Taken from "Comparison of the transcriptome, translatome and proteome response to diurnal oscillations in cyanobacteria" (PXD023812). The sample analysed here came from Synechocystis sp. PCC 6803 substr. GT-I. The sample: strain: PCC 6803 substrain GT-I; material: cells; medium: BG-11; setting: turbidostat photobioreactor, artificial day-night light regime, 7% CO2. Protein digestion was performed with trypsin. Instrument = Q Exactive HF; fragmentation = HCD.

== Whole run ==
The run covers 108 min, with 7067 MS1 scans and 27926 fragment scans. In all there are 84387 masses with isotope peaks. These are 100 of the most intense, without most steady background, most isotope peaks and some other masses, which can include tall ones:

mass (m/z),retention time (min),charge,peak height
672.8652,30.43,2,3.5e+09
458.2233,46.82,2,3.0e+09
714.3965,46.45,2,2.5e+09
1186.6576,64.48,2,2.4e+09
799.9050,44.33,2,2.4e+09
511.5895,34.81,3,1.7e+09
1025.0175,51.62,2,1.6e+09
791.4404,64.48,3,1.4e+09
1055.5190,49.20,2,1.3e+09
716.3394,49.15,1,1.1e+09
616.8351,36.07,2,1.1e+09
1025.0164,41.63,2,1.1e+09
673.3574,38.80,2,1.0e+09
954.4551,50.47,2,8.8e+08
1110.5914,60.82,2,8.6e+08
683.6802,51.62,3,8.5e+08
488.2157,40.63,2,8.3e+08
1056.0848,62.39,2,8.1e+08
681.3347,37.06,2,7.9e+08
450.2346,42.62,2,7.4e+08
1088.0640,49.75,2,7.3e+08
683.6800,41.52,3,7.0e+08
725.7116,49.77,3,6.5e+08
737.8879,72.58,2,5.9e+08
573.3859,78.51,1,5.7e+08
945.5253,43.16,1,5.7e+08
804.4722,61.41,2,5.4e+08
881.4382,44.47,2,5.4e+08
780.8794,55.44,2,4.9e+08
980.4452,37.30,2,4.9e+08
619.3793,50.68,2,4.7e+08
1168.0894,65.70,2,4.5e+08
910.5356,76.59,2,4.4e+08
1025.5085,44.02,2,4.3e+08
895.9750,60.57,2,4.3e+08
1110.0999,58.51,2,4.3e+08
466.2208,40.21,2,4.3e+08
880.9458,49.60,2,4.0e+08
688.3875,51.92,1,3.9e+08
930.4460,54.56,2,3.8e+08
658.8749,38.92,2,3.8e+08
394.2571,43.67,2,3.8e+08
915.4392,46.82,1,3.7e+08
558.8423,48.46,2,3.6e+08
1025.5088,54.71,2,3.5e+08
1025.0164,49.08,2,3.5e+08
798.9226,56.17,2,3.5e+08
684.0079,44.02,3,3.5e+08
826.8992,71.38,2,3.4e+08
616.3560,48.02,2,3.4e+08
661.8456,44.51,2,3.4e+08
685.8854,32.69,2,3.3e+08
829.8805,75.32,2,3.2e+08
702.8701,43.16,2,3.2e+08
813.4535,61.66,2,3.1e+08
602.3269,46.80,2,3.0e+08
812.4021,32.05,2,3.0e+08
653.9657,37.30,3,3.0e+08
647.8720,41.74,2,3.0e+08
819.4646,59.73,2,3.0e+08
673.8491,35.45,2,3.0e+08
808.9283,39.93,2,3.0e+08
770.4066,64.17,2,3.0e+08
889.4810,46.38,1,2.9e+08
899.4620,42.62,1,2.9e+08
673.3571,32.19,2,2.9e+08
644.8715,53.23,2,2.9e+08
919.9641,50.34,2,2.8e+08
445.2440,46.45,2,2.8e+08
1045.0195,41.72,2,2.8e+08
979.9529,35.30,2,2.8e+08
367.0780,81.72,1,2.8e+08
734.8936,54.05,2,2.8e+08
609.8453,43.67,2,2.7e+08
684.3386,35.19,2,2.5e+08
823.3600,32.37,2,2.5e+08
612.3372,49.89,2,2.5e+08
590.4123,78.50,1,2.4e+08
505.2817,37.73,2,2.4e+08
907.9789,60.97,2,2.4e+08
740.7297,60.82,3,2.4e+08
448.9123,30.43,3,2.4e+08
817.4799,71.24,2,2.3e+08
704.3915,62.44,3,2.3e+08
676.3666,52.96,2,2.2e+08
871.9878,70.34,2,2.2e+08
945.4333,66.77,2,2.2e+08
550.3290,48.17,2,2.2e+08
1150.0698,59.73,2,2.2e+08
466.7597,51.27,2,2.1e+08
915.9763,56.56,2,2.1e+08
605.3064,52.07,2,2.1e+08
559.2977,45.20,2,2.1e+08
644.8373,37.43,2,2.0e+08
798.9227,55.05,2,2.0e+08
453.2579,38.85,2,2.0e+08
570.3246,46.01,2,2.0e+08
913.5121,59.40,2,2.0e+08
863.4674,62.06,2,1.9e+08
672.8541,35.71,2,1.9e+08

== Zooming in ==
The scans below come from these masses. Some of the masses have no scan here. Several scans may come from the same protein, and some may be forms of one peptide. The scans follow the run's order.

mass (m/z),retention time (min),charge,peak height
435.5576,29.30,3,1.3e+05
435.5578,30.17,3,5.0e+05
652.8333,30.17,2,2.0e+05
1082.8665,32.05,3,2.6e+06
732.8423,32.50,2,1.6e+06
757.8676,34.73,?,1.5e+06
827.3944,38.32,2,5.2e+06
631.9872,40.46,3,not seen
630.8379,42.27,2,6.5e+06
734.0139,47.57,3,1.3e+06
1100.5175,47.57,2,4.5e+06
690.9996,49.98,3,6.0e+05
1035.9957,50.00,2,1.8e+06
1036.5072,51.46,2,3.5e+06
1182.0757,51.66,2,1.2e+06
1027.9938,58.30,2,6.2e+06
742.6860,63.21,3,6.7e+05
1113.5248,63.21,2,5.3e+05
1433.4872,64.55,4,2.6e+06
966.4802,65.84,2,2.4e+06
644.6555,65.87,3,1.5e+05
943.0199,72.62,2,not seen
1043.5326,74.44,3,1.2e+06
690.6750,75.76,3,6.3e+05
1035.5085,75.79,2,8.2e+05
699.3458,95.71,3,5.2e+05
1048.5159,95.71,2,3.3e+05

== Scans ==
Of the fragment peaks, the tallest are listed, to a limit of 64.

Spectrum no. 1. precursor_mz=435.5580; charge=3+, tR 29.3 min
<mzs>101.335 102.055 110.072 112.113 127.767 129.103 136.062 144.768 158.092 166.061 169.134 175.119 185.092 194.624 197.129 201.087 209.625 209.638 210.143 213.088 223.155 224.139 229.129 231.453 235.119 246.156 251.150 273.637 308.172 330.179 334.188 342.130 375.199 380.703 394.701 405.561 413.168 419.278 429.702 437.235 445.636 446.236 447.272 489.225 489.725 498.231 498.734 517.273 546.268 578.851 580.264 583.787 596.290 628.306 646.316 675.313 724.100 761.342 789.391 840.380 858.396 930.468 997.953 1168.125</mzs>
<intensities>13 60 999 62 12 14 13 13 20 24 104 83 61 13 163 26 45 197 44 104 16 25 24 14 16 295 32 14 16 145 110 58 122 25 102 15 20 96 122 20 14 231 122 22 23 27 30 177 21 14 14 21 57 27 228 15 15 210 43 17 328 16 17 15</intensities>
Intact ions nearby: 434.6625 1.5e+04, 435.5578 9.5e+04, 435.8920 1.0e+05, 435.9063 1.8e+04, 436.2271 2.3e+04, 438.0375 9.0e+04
Peptide candidates:
1. [Delta:H(2)C(2)]-LGIHPDEAAEAR 70%
Source protein: Polyribonucleotide nucleotidyltransferase (pnp, P72659), if the peptide is right
Fragment assignments: {"imm E": 102.055, "imm H": 110.072, "a1": 112.113, "y1-17": 158.092, "a2": 169.134, "y1": 175.119, "int. PD-28": 185.092, "b2": 197.129, "int. EA": 201.087, "int. PD": 213.088, "int. IH-28": 223.155, "b4^2": 224.139, "y2-17": 229.129, "int. HP": 235.119, "y2": 246.156, "int. IH": 251.150, "int. GIH": 308.172, "b6^2": 330.179, "int. PDE": 342.130, "y3": 375.199, "b7^2": 394.701, "int. PDEA": 413.168, "a4": 419.278, "y8^2": 429.702, "y4": 446.236, "b4": 447.272, "y9-18^2": 489.225, "y9-18^2+i": 489.725, "y9^2": 498.231, "y9^2+i": 498.734, "y5": 517.273, "y6-18": 628.306, "y6": 646.316, "y7": 761.342, "y8-18": 840.380, "y8": 858.396, "b9": 930.468}

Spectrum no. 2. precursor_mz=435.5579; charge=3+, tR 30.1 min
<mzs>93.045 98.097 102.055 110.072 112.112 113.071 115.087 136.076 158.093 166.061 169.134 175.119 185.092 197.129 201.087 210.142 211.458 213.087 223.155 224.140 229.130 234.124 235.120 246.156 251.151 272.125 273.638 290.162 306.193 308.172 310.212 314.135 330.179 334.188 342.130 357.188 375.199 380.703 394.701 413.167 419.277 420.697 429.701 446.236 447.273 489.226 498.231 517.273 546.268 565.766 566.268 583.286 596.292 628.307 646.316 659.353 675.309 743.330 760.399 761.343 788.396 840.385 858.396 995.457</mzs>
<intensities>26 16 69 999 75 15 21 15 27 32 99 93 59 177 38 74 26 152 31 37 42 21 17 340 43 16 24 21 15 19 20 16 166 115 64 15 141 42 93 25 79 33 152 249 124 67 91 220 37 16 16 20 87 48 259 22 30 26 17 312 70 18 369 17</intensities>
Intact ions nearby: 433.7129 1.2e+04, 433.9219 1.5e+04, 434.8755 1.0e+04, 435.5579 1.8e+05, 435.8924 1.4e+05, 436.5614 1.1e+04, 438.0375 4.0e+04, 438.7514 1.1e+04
Peptide candidates:
1. [Delta:H(2)C(2)]-LGIHPDEAAEAR 85%
Source protein: Polyribonucleotide nucleotidyltransferase (pnp, P72659)
Fragment assignments: {"imm E": 102.055, "imm H": 110.072, "a1": 112.112, "y1-17": 158.093, "a2": 169.134, "y1": 175.119, "int. PD-28": 185.092, "b2": 197.129, "int. EA": 201.087, "int. PD": 213.087, "int. IH-28": 223.155, "b4^2": 224.140, "y2-17": 229.130, "int. HP": 235.120, "y2": 246.156, "int. IH": 251.151, "int. EAA": 272.125, "int. GIH": 308.172, "b3": 310.212, "b6^2": 330.179, "int. PDE": 342.130, "y3-18": 357.188, "y3": 375.199, "b7^2": 394.701, "int. PDEA": 413.167, "a4": 419.277, "y8-18^2": 420.697, "y8^2": 429.701, "y4": 446.236, "b4": 447.273, "y9-18^2": 489.226, "y9^2": 498.231, "y5": 517.273, "y11^2": 583.286, "y6-18": 628.307, "y6": 646.316, "b6": 659.353, "y7-18": 743.330, "a7": 760.399, "y7": 761.343, "b7": 788.396, "y8-18": 840.385, "y8": 858.396, "y9": 995.457}

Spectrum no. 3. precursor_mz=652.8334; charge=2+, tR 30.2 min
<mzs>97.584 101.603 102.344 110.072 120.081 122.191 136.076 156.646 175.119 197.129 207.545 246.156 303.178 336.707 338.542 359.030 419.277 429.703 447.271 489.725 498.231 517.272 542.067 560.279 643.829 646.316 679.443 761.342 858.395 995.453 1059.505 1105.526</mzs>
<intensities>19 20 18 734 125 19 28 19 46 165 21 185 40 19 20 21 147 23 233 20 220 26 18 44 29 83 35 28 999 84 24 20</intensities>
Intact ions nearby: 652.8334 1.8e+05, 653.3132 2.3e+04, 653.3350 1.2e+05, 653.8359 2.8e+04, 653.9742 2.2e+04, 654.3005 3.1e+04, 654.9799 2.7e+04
Same neutral mass as scan 2, at another charge and at about the same time. Recurring here: that scan's y2, y5, y6, y7, y8, y8^2, y9 and y9^2.
Peptide candidates:
1. [Delta:H(2)C(2)]-LGIHPDEAAEAR 85%
Source protein: Polyribonucleotide nucleotidyltransferase (pnp, P72659)
Fragment assignments: {"imm H": 110.072, "y1": 175.119, "b2": 197.129, "y2": 246.156, "a4": 419.277, "y8^2": 429.703, "b4": 447.271, "y9^2": 498.231, "y5": 517.272, "precursor-18^2": 643.829, "y6": 646.316, "y7": 761.342, "y8": 858.395, "y9": 995.453, "b10": 1059.505}

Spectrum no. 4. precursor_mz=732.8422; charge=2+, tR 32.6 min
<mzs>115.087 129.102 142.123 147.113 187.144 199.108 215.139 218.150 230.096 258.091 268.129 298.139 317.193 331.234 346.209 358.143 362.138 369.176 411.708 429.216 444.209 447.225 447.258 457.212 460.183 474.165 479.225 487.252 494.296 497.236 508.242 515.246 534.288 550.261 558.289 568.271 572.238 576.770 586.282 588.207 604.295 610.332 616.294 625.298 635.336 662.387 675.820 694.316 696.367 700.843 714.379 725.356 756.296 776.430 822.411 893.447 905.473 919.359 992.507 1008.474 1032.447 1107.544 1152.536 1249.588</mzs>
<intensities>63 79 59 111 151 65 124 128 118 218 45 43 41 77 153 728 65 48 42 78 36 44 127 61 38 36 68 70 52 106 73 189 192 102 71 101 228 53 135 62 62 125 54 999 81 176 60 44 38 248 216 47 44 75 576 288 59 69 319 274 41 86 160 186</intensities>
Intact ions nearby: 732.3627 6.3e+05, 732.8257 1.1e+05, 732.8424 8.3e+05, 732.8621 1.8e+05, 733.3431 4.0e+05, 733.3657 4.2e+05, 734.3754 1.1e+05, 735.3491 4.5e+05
Peptide candidates:
1. [Gln->pyro-Glu]-QVM[Oxidation]VDAPDYSGRK 99%
Source protein: ATP-dependent zinc metalloprotease FtsH 2 (ftsH2, Q55700)
Fragment assignments: {"y1-18": 129.102, "y1": 147.113, "b3": 358.143, "int. M[Oxidation]VD": 362.138, "y7^2": 411.708, "a4": 429.216, "y8^2": 447.225, "b4": 457.212, "b5-64": 508.242, "b5": 572.238, "y5": 610.332, "precursor-64^2": 700.843, "y6": 725.356, "y7": 822.411, "y8": 893.447, "y9": 1008.474, "y10": 1107.544}

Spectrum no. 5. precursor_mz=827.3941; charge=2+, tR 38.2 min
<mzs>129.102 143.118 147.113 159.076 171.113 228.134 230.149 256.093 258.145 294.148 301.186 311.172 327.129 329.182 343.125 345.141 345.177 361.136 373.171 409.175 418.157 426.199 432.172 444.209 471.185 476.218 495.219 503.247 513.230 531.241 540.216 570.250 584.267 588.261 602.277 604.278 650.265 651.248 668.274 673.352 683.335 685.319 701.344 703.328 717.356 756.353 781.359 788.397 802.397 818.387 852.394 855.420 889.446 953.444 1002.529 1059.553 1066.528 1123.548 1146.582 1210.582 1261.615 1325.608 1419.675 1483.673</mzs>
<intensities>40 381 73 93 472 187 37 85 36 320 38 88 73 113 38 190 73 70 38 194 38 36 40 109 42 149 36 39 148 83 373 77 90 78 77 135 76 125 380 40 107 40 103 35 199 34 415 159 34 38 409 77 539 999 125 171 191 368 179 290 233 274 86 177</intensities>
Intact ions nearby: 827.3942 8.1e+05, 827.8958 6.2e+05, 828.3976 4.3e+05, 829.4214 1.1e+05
Peptide candidates:
1. VAGTDSGITALQMDM[Oxidation]K 99%
Source protein: Polyribonucleotide nucleotidyltransferase (pnp, P72659)
Fragment assignments: {"y1-18": 129.102, "a2": 143.118, "y1": 147.113, "int. GT": 159.076, "b2": 171.113, "b3": 228.134, "y2-64": 230.149, "int. SGI": 258.145, "y2": 294.148, "a4": 301.186, "b4-18": 311.172, "b4": 329.182, "int. AGTD": 345.141, "y3-64": 345.177, "int. GTDS": 361.136, "int. DSGI": 373.171, "y3": 409.175, "b5-18": 426.199, "b5": 444.209, "y4-64": 476.218, "a6": 503.247, "b6-18": 513.230, "b6": 531.241, "y4": 540.216, "b7-18": 570.250, "b7": 588.261, "y5-64": 604.278, "y5-18": 650.265, "y5-17": 651.248, "y5": 668.274, "a8": 673.352, "b8-18": 683.335, "b8": 701.344, "y6-64": 717.356, "y6": 781.359, "y7-64": 788.397, "b9": 802.397, "precursor-18^2": 818.387, "y7": 852.394, "b10-18": 855.420, "y8-64": 889.446, "y8": 953.444, "y9-64": 1002.529, "y10-64": 1059.553, "y9": 1066.528, "y10": 1123.548, "y11-64": 1146.582, "y11": 1210.582, "y12-64": 1261.615, "y12": 1325.608, "y14-64": 1419.675, "y14": 1483.673}

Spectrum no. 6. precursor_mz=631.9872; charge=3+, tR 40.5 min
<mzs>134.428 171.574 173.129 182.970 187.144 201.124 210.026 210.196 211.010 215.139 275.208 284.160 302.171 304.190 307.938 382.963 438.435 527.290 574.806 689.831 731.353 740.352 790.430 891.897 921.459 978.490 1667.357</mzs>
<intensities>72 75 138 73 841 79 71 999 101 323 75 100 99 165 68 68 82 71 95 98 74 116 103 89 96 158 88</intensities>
Peptide candidates:
1. TLSITDN[Deamidated]GIGMTADEVKK 90%
Source protein: Heat shock protein (htpG, P74702)
Fragment assignments: {"int. LS-28": 173.129, "a2": 187.144, "int. LS": 201.124, "b2": 215.139, "y2": 275.208, "b3-18": 284.160, "b3": 302.171, "y11^2": 574.806, "y13^2": 689.831, "y14-18^2": 731.353, "y14^2": 740.352, "y7": 790.430, "y9": 978.490}

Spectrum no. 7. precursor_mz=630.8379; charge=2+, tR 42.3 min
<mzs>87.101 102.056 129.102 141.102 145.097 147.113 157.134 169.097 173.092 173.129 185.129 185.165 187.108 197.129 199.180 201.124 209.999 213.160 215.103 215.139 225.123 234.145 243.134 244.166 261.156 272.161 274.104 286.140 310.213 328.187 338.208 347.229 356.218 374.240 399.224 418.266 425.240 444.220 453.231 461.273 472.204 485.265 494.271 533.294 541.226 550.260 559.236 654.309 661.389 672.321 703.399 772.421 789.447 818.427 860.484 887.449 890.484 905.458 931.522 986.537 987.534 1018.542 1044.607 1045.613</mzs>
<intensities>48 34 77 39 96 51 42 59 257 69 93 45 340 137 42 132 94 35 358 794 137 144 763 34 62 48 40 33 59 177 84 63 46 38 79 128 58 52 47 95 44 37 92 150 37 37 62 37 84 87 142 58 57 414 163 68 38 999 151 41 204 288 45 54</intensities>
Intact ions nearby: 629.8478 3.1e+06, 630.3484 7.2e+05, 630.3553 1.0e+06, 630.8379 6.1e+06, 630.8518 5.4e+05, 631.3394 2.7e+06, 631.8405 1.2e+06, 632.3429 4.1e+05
Peptide candidates:
1. ELISN[Deamidated]AVDAISK 99%
Source protein: Heat shock protein (htpG, P74702)
Fragment assignments: {"a1": 102.056, "y1-18": 129.102, "y1": 147.113, "int. AI-28": 157.134, "int. IS-28": 173.129, "int. AI": 185.129, "int. VD-28": 187.108, "int. IS": 201.124, "int. VD": 215.103, "a2": 215.139, "b2-18": 225.123, "y2": 234.145, "b2": 243.134, "int. AIS": 272.161, "int. SN[Deamidated]A": 274.104, "int. N[Deamidated]AV": 286.140, "b3-18": 338.208, "y3": 347.229, "b3": 356.218, "int. VDAI": 399.224, "y4": 418.266, "b4-18": 425.240, "y9^2": 453.231, "y5": 533.294, "y7": 703.399, "y8": 818.427, "y9-18": 887.449, "y9": 905.458, "y10": 1018.542}

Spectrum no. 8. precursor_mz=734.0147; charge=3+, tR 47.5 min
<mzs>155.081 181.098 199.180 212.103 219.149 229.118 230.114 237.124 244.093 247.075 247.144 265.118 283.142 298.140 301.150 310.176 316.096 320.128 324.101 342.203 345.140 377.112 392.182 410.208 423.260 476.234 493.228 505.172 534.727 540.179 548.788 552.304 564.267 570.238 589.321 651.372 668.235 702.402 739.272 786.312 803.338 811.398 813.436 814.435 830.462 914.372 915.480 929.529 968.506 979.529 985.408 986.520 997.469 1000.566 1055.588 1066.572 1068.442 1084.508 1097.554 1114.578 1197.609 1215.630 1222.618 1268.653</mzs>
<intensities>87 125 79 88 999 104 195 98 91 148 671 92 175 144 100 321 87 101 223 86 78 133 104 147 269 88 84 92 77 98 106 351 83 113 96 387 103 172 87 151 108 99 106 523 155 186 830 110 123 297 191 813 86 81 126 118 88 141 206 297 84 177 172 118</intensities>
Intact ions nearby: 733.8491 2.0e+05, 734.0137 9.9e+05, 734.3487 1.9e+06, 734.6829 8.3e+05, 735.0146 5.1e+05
Peptide candidates:
1. VFYC[Carbamidomethyl]TDQATQATYVELYK 99%
Source protein: Heat shock protein (htpG, P74702)
Fragment assignments: {"int. TQ-18": 212.103, "a2": 219.149, "int. VE": 229.118, "int. TQ": 230.114, "int. TY-28": 237.124, "int. DQ": 244.093, "b2": 247.144, "int. TY": 265.118, "int. QAT-18": 283.142, "int. QAT": 301.150, "y2": 310.176, "int. YC[Carbamidomethyl]": 324.101, "int. VEL": 342.203, "int. TDQ": 345.140, "int. C[Carbamidomethyl]TD": 377.112, "int. YVE": 392.182, "b3": 410.208, "y3": 423.260, "int. TYVE": 493.228, "int. C[Carbamidomethyl]TDQ": 505.172, "int. YC[Carbamidomethyl]TD": 540.179, "y9-18^2": 548.788, "y4": 552.304, "b4": 570.238, "y5": 651.372, "b6": 786.312, "y6": 814.435, "b7": 914.372, "y7": 915.480, "y8-18": 968.506, "b8": 985.408, "y8": 986.520, "b9-18": 1068.442, "y9-17": 1097.554, "y9": 1114.578, "y10-18": 1197.609, "y10": 1215.630, "y11-18": 1268.653}
Looks chimeric with: ILTGQGNC[Carbamidomethyl]DDQAVQLIEEAK (3+, m/z 734.70): y4 476.234, y5 589.321, y6 702.402, y7 830.462, y8 929.529, y9 1000.566

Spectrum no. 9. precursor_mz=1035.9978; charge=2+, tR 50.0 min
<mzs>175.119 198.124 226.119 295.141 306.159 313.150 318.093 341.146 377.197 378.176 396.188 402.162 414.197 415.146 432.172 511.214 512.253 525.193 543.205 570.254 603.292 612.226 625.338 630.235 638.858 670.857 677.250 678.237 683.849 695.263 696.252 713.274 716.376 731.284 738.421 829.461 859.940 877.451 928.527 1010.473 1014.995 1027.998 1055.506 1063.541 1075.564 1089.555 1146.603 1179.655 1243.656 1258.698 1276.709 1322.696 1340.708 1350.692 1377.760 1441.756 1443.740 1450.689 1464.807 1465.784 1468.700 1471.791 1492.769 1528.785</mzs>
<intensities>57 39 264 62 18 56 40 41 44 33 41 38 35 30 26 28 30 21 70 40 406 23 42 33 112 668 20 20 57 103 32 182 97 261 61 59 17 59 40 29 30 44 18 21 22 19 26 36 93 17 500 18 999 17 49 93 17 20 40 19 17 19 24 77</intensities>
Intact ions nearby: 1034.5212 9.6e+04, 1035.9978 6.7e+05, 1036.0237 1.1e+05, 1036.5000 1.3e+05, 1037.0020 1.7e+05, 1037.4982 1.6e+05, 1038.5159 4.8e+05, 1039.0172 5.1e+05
Peptide candidates:
1. SDDPQSTPPAM[Oxidation]VLLPEAMR 99%
Source protein: Heat shock protein (htpG, P74702)
Fragment assignments: {"y1": 175.119, "int. PQ-28": 198.124, "int. PQ": 226.119, "int. PQS-18": 295.141, "y2": 306.159, "int. PQS": 313.150, "b3": 318.093, "int. DPQ": 341.146, "y3": 377.197, "int. PQST": 414.197, "b4": 415.146, "int. PPAM[Oxidation]V": 512.253, "b5-18": 525.193, "b5": 543.205, "y5": 603.292, "b6-18": 612.226, "int. PPAM[Oxidation]VL": 625.338, "b6": 630.235, "y12-64^2": 638.858, "y12^2": 670.857, "b7-18": 713.274, "y6": 716.376, "b7": 731.284, "y7": 829.461, "y16^2": 877.451, "y8": 928.527, "y9": 1075.564, "y10": 1146.603, "y11-64": 1179.655, "y11": 1243.656, "y12-64": 1276.709, "y12-18": 1322.696, "y12": 1340.708, "y13-64": 1377.760, "y13": 1441.756, "b14-18": 1450.689, "b14": 1468.700, "y14": 1528.785}

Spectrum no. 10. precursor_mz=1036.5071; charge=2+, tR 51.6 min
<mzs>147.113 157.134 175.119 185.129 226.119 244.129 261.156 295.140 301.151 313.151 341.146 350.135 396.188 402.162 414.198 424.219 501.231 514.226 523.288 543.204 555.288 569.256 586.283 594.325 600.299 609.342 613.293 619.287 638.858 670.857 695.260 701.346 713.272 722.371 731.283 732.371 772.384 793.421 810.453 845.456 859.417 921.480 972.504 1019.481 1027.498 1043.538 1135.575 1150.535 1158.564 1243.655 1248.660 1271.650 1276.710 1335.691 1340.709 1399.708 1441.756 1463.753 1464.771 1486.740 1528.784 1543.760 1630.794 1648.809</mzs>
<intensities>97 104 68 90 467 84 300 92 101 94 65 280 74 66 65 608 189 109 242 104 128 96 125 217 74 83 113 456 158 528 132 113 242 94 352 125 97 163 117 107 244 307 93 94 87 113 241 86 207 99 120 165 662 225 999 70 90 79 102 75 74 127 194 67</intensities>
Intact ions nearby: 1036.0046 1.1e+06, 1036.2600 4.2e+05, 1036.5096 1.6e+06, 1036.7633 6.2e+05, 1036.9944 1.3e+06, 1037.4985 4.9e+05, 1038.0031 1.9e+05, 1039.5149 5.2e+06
Peptide candidates:
1. SDDPQSTPPAMVLLPEAM[Oxidation]R as its M+1 isotope 90%
Source protein: Heat shock protein (htpG, P74702)
Fragment assignments: {"y1": 175.119, "int. PQS-18": 295.140, "int. PQS": 313.151, "int. DPQ": 341.146, "int. PQST": 414.198, "b5": 543.204, "y5-64": 555.288, "int. PPAMVL": 609.342, "y5": 619.287, "y12-64^2": 638.858, "y12^2": 670.857, "b7-18": 713.272, "b7": 731.283, "y6": 732.371, "y7": 845.456, "y11": 1243.655, "y12-64": 1276.710, "y12": 1340.709, "y13": 1441.756, "y14": 1528.784}

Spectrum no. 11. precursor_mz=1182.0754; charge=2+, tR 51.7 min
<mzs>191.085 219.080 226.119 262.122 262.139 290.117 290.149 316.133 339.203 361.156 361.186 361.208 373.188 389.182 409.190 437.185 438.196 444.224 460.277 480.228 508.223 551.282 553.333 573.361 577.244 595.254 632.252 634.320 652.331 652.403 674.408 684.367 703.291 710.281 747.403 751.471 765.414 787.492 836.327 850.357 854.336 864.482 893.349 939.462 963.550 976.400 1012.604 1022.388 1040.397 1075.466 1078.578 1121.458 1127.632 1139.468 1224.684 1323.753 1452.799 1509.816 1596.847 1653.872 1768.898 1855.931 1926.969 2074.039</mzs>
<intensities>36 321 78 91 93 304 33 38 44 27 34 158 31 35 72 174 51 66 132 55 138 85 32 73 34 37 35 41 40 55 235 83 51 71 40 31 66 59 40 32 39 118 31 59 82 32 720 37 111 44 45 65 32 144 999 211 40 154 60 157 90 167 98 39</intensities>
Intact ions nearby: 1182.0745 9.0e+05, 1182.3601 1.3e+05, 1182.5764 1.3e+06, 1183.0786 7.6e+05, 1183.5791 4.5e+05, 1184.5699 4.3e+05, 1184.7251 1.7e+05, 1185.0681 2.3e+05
Peptide candidates:
1. M[Oxidation]AAFASDGSGEVPDPQITLVVDK 99%
Source protein: Heat shock protein (htpG, P74702)
Fragment assignments: {"a2": 191.085, "b2": 219.080, "b3-64": 226.119, "a3": 262.122, "y2": 262.139, "b3": 290.117, "int. AAF": 290.149, "int. PQI": 339.203, "int. AAFA": 361.186, "y3": 361.208, "b4-64": 373.188, "a4": 409.190, "b4": 437.185, "int. PDPQ": 438.196, "b5-64": 444.224, "y4": 460.277, "a5": 480.228, "b5": 508.223, "int. PDPQI": 551.282, "int. PQITL": 553.333, "y5": 573.361, "b6-18": 577.244, "b6": 595.254, "int. PDPQIT": 652.331, "int. PQITLV": 652.403, "y6": 674.408, "b7": 710.281, "y7": 787.492, "b9-18": 836.327, "b9": 854.336, "b10-18": 893.349, "b11-64": 976.400, "y9": 1012.604, "b11-18": 1022.388, "b11": 1040.397, "b12-64": 1075.466, "b12-18": 1121.458, "y10": 1127.632, "b12": 1139.468, "y11": 1224.684, "y12": 1323.753, "y13": 1452.799, "y14": 1509.816, "y15": 1596.847, "y16": 1653.872, "y17": 1768.898, "y18": 1855.931, "y19": 1926.969, "y20": 2074.039}

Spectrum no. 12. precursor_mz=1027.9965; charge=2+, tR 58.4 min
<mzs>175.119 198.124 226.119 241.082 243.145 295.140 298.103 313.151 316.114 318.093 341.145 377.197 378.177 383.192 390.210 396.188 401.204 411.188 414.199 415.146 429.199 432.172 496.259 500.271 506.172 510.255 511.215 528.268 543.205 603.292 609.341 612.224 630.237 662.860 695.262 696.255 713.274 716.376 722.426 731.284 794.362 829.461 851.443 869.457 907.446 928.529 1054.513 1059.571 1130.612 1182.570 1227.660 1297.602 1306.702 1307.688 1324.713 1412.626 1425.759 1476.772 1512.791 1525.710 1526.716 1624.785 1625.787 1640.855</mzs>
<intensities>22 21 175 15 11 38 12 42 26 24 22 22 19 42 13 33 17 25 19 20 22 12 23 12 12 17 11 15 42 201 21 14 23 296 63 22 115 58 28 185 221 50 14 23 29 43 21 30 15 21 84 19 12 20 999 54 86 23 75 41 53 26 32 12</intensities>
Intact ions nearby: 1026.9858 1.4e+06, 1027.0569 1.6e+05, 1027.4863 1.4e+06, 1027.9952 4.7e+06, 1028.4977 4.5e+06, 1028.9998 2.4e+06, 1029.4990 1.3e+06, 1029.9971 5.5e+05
Relative to scan 9, the neutral mass is about 16.00 Da lighter. Recurring here: that scan's b6, b7, y1, y3, y5, y6, y7 and y8. Shifted by that mass, divided by the ion's charge: scan 9's y9 to 1059.571, y10 to 1130.612, y11 to 1227.660, y12 to 1324.713, y12^2 to 662.860.
Peptide candidates:
1. SDDPQSTPPAMVLLPEAMR 99%
Source protein: Heat shock protein (htpG, P74702)
Fragment assignments: {"y1": 175.119, "int. PQ-28": 198.124, "int. PQ": 226.119, "int. PQS-18": 295.140, "int. PQS": 313.151, "b3": 318.093, "int. DPQ": 341.145, "y3": 377.197, "int. STPP": 383.192, "int. PQST": 414.199, "b4": 415.146, "int. PPAMV": 496.259, "b5": 543.205, "y5": 603.292, "int. PPAMVL": 609.341, "b6-18": 612.224, "b6": 630.237, "y12^2": 662.860, "b7-18": 713.274, "y6": 716.376, "b7": 731.284, "y7": 829.461, "y16^2": 869.457, "y8": 928.529, "y9": 1059.571, "y10": 1130.612, "y11": 1227.660, "y12-18": 1306.702, "y12-17": 1307.688, "y12": 1324.713, "y13": 1425.759, "y14": 1512.791, "y15": 1640.855}

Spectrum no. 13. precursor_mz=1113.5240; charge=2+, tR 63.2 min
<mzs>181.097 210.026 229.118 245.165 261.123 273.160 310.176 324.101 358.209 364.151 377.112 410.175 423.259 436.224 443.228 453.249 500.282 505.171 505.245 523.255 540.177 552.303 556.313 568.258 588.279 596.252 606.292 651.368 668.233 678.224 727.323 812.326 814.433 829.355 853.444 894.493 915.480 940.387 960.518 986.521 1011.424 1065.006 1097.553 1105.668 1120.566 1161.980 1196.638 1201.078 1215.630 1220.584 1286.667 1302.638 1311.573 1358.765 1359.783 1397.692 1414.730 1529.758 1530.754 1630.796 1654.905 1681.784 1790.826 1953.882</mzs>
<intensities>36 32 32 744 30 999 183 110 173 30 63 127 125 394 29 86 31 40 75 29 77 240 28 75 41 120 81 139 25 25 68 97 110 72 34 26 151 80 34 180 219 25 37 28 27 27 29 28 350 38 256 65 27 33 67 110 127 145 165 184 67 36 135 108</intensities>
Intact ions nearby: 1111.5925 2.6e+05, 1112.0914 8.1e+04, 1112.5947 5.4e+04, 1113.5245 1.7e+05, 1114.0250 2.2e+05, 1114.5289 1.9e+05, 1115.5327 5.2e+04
Relative to scan 8, the neutral mass is about 26.01 Da heavier. The peaks in common include that scan's y2, y3, y4, y5, y6, y7, y8 and y10. Moved by the same mass: scan 8's b2 to 273.160, b3 to 436.224, b4 to 596.252, b6 to 812.326, b7 to 940.387.
Peptide candidates:
1. [Delta:H(2)C(2)]-VFYC[Carbamidomethyl]TDQATQATYVELYK 90%
Source protein: Heat shock protein (htpG, P74702)
Fragment assignments: {"int. VE": 229.118, "a2": 245.165, "b2": 273.160, "y2": 310.176, "int. YC[Carbamidomethyl]": 324.101, "int. C[Carbamidomethyl]TD": 377.112, "y3": 423.259, "b3": 436.224, "int. C[Carbamidomethyl]TDQ": 505.171, "int. YC[Carbamidomethyl]TD": 540.177, "y4": 552.303, "a4": 568.258, "b4": 596.252, "y5": 651.368, "b6": 812.326, "y6": 814.433, "y7": 915.480, "b7": 940.387, "y8": 986.521, "b8": 1011.424, "y9-17": 1097.553, "y10": 1215.630, "y11": 1286.667, "b11": 1311.573, "y12-17": 1397.692, "y12": 1414.730, "y13": 1529.758, "y13+i": 1530.754, "y14": 1630.796, "y15": 1790.826, "y16": 1953.882}

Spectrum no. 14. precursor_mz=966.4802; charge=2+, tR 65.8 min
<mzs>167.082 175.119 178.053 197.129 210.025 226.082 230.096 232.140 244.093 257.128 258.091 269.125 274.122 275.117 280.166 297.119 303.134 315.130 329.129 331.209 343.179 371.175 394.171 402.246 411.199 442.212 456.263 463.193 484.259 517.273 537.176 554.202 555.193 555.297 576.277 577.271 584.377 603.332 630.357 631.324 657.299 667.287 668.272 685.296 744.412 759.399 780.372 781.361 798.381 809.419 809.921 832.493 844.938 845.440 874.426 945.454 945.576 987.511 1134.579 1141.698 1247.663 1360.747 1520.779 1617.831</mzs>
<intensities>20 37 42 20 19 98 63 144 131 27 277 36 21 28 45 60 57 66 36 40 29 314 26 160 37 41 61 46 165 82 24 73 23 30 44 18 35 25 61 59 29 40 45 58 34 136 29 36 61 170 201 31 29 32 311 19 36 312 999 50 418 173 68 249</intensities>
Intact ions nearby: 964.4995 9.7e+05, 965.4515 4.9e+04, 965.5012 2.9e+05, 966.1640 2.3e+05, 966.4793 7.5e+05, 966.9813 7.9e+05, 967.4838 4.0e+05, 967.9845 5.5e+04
Peptide candidates:
1. ENAPC[Carbamidomethyl]LIFIDEIDAVGR 99%
Source protein: ATP-dependent zinc metalloprotease FtsH 2 (ftsH2, Q55700)
Fragment assignments: {"y1": 175.119, "b2-18": 226.082, "int. PC[Carbamidomethyl]-28": 230.096, "y2": 232.140, "b2": 244.093, "int. PC[Carbamidomethyl]": 258.091, "int. C[Carbamidomethyl]L": 274.122, "b3-18": 297.119, "b3": 315.130, "int. APC[Carbamidomethyl]": 329.129, "y3": 331.209, "int. PC[Carbamidomethyl]L": 371.175, "b4-18": 394.171, "y4": 402.246, "int. APC[Carbamidomethyl]L": 442.212, "int. PC[Carbamidomethyl]LI": 484.259, "y5": 517.273, "b5-18": 554.202, "y6": 630.357, "int. PC[Carbamidomethyl]LIF": 631.324, "a6": 657.299, "b6-18": 667.287, "b6-17": 668.272, "b6": 685.296, "int. PC[Carbamidomethyl]LIFI": 744.412, "y7": 759.399, "b7-18": 780.372, "b7-17": 781.361, "b7": 798.381, "y14^2": 809.419, "y14^2+i": 809.921, "y15^2": 844.938, "y15^2+i": 845.440, "y8": 874.426, "b8": 945.454, "y9": 987.511, "y10": 1134.579, "y11": 1247.663, "y12": 1360.747, "y13": 1520.779, "y14": 1617.831}

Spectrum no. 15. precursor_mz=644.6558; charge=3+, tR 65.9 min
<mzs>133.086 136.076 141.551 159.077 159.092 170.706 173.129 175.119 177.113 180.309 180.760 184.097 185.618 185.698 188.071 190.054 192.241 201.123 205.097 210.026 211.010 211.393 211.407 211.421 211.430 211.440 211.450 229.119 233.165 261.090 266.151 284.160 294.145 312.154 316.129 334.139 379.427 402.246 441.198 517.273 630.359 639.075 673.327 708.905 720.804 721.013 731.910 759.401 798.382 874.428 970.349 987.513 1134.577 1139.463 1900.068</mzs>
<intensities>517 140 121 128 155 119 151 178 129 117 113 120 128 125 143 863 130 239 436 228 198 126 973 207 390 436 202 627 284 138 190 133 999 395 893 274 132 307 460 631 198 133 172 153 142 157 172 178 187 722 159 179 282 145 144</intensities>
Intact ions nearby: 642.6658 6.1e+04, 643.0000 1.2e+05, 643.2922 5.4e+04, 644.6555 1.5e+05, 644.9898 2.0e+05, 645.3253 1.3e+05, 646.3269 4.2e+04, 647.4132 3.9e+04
Same neutral mass as scan 14, at another charge and at about the same time. The peaks in common include that scan's y1, y4, y5, y6, y7, y8, y9 and y10.
Peptide candidates:
1. ENAPC[Carbamidomethyl]LIFIDEIDAVGR 99%
Source protein: ATP-dependent zinc metalloprotease FtsH 2 (ftsH2, Q55700)
Fragment assignments: {"y1": 175.119, "y4": 402.246, "y5": 517.273, "y6": 630.359, "y7": 759.401, "b7": 798.382, "y8": 874.428, "y9": 987.513, "y10": 1134.577}

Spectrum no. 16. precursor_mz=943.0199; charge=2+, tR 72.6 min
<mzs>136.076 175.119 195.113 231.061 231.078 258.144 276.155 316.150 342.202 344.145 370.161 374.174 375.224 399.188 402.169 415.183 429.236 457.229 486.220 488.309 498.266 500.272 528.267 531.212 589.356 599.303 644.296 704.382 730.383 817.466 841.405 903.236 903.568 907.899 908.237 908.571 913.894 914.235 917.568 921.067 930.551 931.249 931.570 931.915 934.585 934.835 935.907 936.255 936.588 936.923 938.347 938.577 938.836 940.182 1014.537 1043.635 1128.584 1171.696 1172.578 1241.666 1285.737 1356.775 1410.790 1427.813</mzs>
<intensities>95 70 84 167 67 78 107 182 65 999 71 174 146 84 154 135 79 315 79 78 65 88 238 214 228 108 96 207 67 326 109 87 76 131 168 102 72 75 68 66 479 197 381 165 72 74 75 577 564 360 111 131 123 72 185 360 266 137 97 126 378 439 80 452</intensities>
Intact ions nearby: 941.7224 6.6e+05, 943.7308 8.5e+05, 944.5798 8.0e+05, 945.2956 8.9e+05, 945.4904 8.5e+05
Peptide candidates:
1. DDLLAANQIILDTLVEK as its M+1 isotope 99%
Source protein: Glucose-1-phosphate thymidylyltransferase (rfbA, Q55689)
Fragment assignments: {"b2": 231.061, "y2-18": 258.144, "y2": 276.155, "a3": 316.150, "int. DLL": 342.202, "b3": 344.145, "y3": 375.224, "a4": 429.236, "b4": 457.229, "y4": 488.309, "a5": 500.272, "b5": 528.267, "y5": 589.356, "b6": 599.303, "y6": 704.382, "y7": 817.466, "b8": 841.405, "y8": 930.551, "y9": 1043.635, "y10": 1171.696, "y11": 1285.737, "y12": 1356.775, "y13-17": 1410.790, "y13": 1427.813}

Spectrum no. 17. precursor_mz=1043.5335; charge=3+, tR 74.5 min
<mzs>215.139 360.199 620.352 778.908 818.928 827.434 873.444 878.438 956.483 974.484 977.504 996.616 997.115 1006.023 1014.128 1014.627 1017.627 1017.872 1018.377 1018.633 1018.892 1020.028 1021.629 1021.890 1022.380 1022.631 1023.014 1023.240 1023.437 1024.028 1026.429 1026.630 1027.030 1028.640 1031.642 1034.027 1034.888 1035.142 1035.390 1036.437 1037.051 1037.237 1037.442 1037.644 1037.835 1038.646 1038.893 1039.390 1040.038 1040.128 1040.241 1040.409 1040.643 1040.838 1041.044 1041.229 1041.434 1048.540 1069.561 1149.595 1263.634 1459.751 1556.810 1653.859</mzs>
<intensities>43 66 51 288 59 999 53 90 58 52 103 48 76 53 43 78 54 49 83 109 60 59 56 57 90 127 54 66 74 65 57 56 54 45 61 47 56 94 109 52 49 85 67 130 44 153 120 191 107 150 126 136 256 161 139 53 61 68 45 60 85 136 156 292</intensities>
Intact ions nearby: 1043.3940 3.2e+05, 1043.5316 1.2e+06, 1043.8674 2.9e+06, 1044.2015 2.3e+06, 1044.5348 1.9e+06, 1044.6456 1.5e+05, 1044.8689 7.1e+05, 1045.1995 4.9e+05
Peptide candidates:
1. ELMTDLGITLATSEPPPVNTAVEEFIANR 90%
Source protein: Polyribonucleotide nucleotidyltransferase (pnp, P72659)
Fragment assignments: {"a2": 215.139, "y3": 360.199, "y5": 620.352, "y14^2": 778.908, "y15-17^2": 818.928, "y15^2": 827.434, "b8": 873.444, "y7": 878.438, "b9-18": 956.483, "b9": 974.484, "y8": 977.504, "y9": 1048.540, "b10-18": 1069.561, "y10": 1149.595, "y11": 1263.634, "y13": 1459.751, "y14": 1556.810, "y15": 1653.859}

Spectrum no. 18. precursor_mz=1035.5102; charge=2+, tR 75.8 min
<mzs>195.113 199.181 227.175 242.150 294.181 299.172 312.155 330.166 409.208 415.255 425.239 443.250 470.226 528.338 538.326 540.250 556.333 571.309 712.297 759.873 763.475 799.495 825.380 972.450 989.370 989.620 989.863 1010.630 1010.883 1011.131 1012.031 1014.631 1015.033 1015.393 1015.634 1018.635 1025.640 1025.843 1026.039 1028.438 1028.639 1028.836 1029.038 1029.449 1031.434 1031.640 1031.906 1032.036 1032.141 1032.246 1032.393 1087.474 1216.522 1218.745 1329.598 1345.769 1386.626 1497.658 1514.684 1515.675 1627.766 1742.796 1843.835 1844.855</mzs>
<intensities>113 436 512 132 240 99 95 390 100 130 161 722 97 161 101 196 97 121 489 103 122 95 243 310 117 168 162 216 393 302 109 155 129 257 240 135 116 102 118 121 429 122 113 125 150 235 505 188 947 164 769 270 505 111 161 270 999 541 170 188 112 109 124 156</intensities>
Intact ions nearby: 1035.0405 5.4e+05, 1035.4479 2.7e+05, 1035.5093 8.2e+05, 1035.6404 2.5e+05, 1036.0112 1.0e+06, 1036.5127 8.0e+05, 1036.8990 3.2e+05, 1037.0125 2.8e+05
Peptide candidates:
1. ILTDIQGIEDFLGDMDFK 99%
Source protein: Polyribonucleotide nucleotidyltransferase (pnp, P72659)
Fragment assignments: {"a2": 199.181, "b2": 227.175, "int. IQ": 242.150, "y2": 294.181, "int. IQG": 299.172, "int. LTD-18": 312.155, "int. LTD": 330.166, "y3": 409.208, "a4": 415.255, "b4-18": 425.239, "b4": 443.250, "a5": 528.338, "b5-18": 538.326, "y4": 540.250, "b5": 556.333, "y6": 712.297, "y7": 825.380, "y8": 972.450, "y9": 1087.474, "y10": 1216.522, "y11": 1329.598, "y12": 1386.626, "y13-17": 1497.658, "y13": 1514.684, "y13+i": 1515.675, "y14": 1627.766, "y15": 1742.796, "y16": 1843.835}

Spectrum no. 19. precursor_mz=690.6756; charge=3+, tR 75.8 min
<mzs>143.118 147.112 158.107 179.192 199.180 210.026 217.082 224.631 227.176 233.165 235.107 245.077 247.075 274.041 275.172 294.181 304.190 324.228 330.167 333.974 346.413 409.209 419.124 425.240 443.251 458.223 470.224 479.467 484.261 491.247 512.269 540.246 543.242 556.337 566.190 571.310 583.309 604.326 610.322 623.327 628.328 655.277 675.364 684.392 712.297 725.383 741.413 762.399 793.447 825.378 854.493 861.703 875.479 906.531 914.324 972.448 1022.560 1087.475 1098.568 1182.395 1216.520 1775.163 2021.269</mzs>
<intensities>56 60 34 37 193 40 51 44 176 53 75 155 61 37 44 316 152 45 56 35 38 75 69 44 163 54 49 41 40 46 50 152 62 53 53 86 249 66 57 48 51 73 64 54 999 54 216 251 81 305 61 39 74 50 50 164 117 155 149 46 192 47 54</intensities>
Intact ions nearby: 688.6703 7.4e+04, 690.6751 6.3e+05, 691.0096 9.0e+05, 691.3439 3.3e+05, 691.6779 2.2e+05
The same neutral mass as scan 18, in a different charge state and at about the same time. Shared peaks include that scan's y2, y3, y4, y6, y7, y8, y9 and y10.
Peptide candidates:
1. ILTDIQGIEDFLGDMDFK 99%
Source protein: Polyribonucleotide nucleotidyltransferase (pnp, P72659)
Fragment assignments: {"y1": 147.112, "a2": 199.180, "int. TD": 217.082, "b2": 227.176, "int. ED": 245.077, "int. DM": 247.075, "y2": 294.181, "int. LTD": 330.167, "y3": 409.209, "int. GDMD": 419.124, "b4-18": 425.240, "b4": 443.251, "int. TDIQ": 458.223, "y4": 540.246, "b5": 556.337, "y5": 655.277, "b6": 684.392, "y6": 712.297, "b7": 741.413, "y7": 825.378, "b8": 854.493, "y8": 972.448, "y9": 1087.475, "b10": 1098.568, "y10": 1216.520}
Looks chimeric with: AAPATAEIPIIFLSALTDQK (3+, m/z 690.72): y2 275.172, y4 491.247, y5 604.326, y6 675.364, b8 725.383, y7 762.399, y8 875.479

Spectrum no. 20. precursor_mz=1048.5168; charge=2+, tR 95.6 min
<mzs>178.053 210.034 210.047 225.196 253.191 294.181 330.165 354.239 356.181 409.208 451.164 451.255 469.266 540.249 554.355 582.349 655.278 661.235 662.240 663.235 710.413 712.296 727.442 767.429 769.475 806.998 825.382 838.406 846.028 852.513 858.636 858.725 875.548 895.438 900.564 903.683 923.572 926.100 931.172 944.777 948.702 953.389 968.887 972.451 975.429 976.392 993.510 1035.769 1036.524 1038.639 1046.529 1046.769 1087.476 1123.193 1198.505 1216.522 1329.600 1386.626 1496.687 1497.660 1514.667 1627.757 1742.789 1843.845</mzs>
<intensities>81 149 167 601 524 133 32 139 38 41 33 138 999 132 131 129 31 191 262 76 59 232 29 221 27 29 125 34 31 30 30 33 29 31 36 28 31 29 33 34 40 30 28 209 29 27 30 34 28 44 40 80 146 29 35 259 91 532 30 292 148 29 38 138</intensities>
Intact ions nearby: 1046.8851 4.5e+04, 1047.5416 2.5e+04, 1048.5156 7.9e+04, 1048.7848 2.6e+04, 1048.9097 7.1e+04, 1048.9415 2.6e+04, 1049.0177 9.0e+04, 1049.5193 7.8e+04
Compared with scan 18, the neutral mass is about 26.01 Da heavier. Recurring here: that scan's y8, y9, y10, y11, y12, y14, y15 and y16. Moved by the same mass: that scan's b2 to 253.191, b4 to 469.266, b5 to 582.349.
Peptide candidates:
1. [Delta:H(2)C(2)]-ILTDIQGIEDFLGDMDFK 90%
Source protein: Polyribonucleotide nucleotidyltransferase (pnp, P72659)
Fragment assignments: {"a2": 225.196, "b2": 253.191, "y2": 294.181, "int. LTD": 330.165, "b3": 354.239, "y3": 409.208, "b4-18": 451.255, "b4": 469.266, "y4": 540.249, "a5": 554.355, "b5": 582.349, "y5": 655.278, "b6": 710.413, "y6": 712.296, "b7": 767.429, "y7": 825.382, "y8": 972.451, "y9": 1087.476, "y10-18": 1198.505, "y10": 1216.522, "y11": 1329.600, "y12": 1386.626, "y13-17": 1497.660, "y14": 1627.757, "y15": 1742.789, "y16": 1843.845}

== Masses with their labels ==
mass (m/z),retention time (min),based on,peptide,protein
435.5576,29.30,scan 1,[Delta:H(2)C(2)]-LGIHPDEAAEAR (uncertain),"pnp, if the peptide is right"
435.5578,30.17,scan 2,[Delta:H(2)C(2)]-LGIHPDEAAEAR,pnp
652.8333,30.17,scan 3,[Delta:H(2)C(2)]-LGIHPDEAAEAR,pnp
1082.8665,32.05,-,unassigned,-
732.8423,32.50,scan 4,[Gln->pyro-Glu]-QVM[Oxidation]VDAPDYSGRK,ftsH2
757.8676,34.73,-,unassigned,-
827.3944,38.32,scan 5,VAGTDSGITALQMDM[Oxidation]K,pnp
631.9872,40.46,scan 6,TLSITDN[Deamidated]GIGMTADEVKK,htpG
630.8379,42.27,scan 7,ELISN[Deamidated]AVDAISK,htpG
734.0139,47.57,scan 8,VFYC[Carbamidomethyl]TDQATQATYVELYK,htpG
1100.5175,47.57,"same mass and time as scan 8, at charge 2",VFYC[Carbamidomethyl]TDQATQATYVELYK,htpG
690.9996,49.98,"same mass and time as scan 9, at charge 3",SDDPQSTPPAM[Oxidation]VLLPEAMR,htpG
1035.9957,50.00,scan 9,SDDPQSTPPAM[Oxidation]VLLPEAMR,htpG
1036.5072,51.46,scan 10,SDDPQSTPPAMVLLPEAM[Oxidation]R as its M+1 isotope,htpG
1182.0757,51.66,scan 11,M[Oxidation]AAFASDGSGEVPDPQITLVVDK,htpG
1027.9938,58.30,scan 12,SDDPQSTPPAMVLLPEAMR,htpG
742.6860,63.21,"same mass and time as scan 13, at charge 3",[Delta:H(2)C(2)]-VFYC[Carbamidomethyl]TDQATQATYVELYK,htpG
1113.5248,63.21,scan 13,[Delta:H(2)C(2)]-VFYC[Carbamidomethyl]TDQATQATYVELYK,htpG
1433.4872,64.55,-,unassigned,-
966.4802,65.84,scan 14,ENAPC[Carbamidomethyl]LIFIDEIDAVGR,ftsH2
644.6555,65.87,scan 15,ENAPC[Carbamidomethyl]LIFIDEIDAVGR,ftsH2
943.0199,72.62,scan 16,DDLLAANQIILDTLVEK as its M+1 isotope,rfbA
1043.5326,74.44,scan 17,ELMTDLGITLATSEPPPVNTAVEEFIANR,pnp
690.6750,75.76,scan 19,ILTDIQGIEDFLGDMDFK,pnp
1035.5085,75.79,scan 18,ILTDIQGIEDFLGDMDFK,pnp
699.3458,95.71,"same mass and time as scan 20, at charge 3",[Delta:H(2)C(2)]-ILTDIQGIEDFLGDMDFK,pnp
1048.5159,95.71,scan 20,[Delta:H(2)C(2)]-ILTDIQGIEDFLGDMDFK,pnp

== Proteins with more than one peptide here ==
- Scans 2, 3, 5, 17, 18, 19 and 20: 4 peptides of Polyribonucleotide nucleotidyltransferase (pnp, P72659). These scans cover residues 219-247, 488-521 and 701-712 of its 718 residues. Scan 1 may belong here too.
- Scans 4, 14 and 15: 2 peptides of ATP-dependent zinc metalloprotease FtsH 2 (ftsH2, Q55700). These scans cover residues 262-278 and 336-348 of its 627 residues.
- Scans 6, 7, 8, 9, 10, 11, 12 and 13: 5 peptides of Heat shock protein (htpG, P74702). These scans cover residues 34-45, 48-70, 74-91, 442-459 and 545-563 of its 658 residues.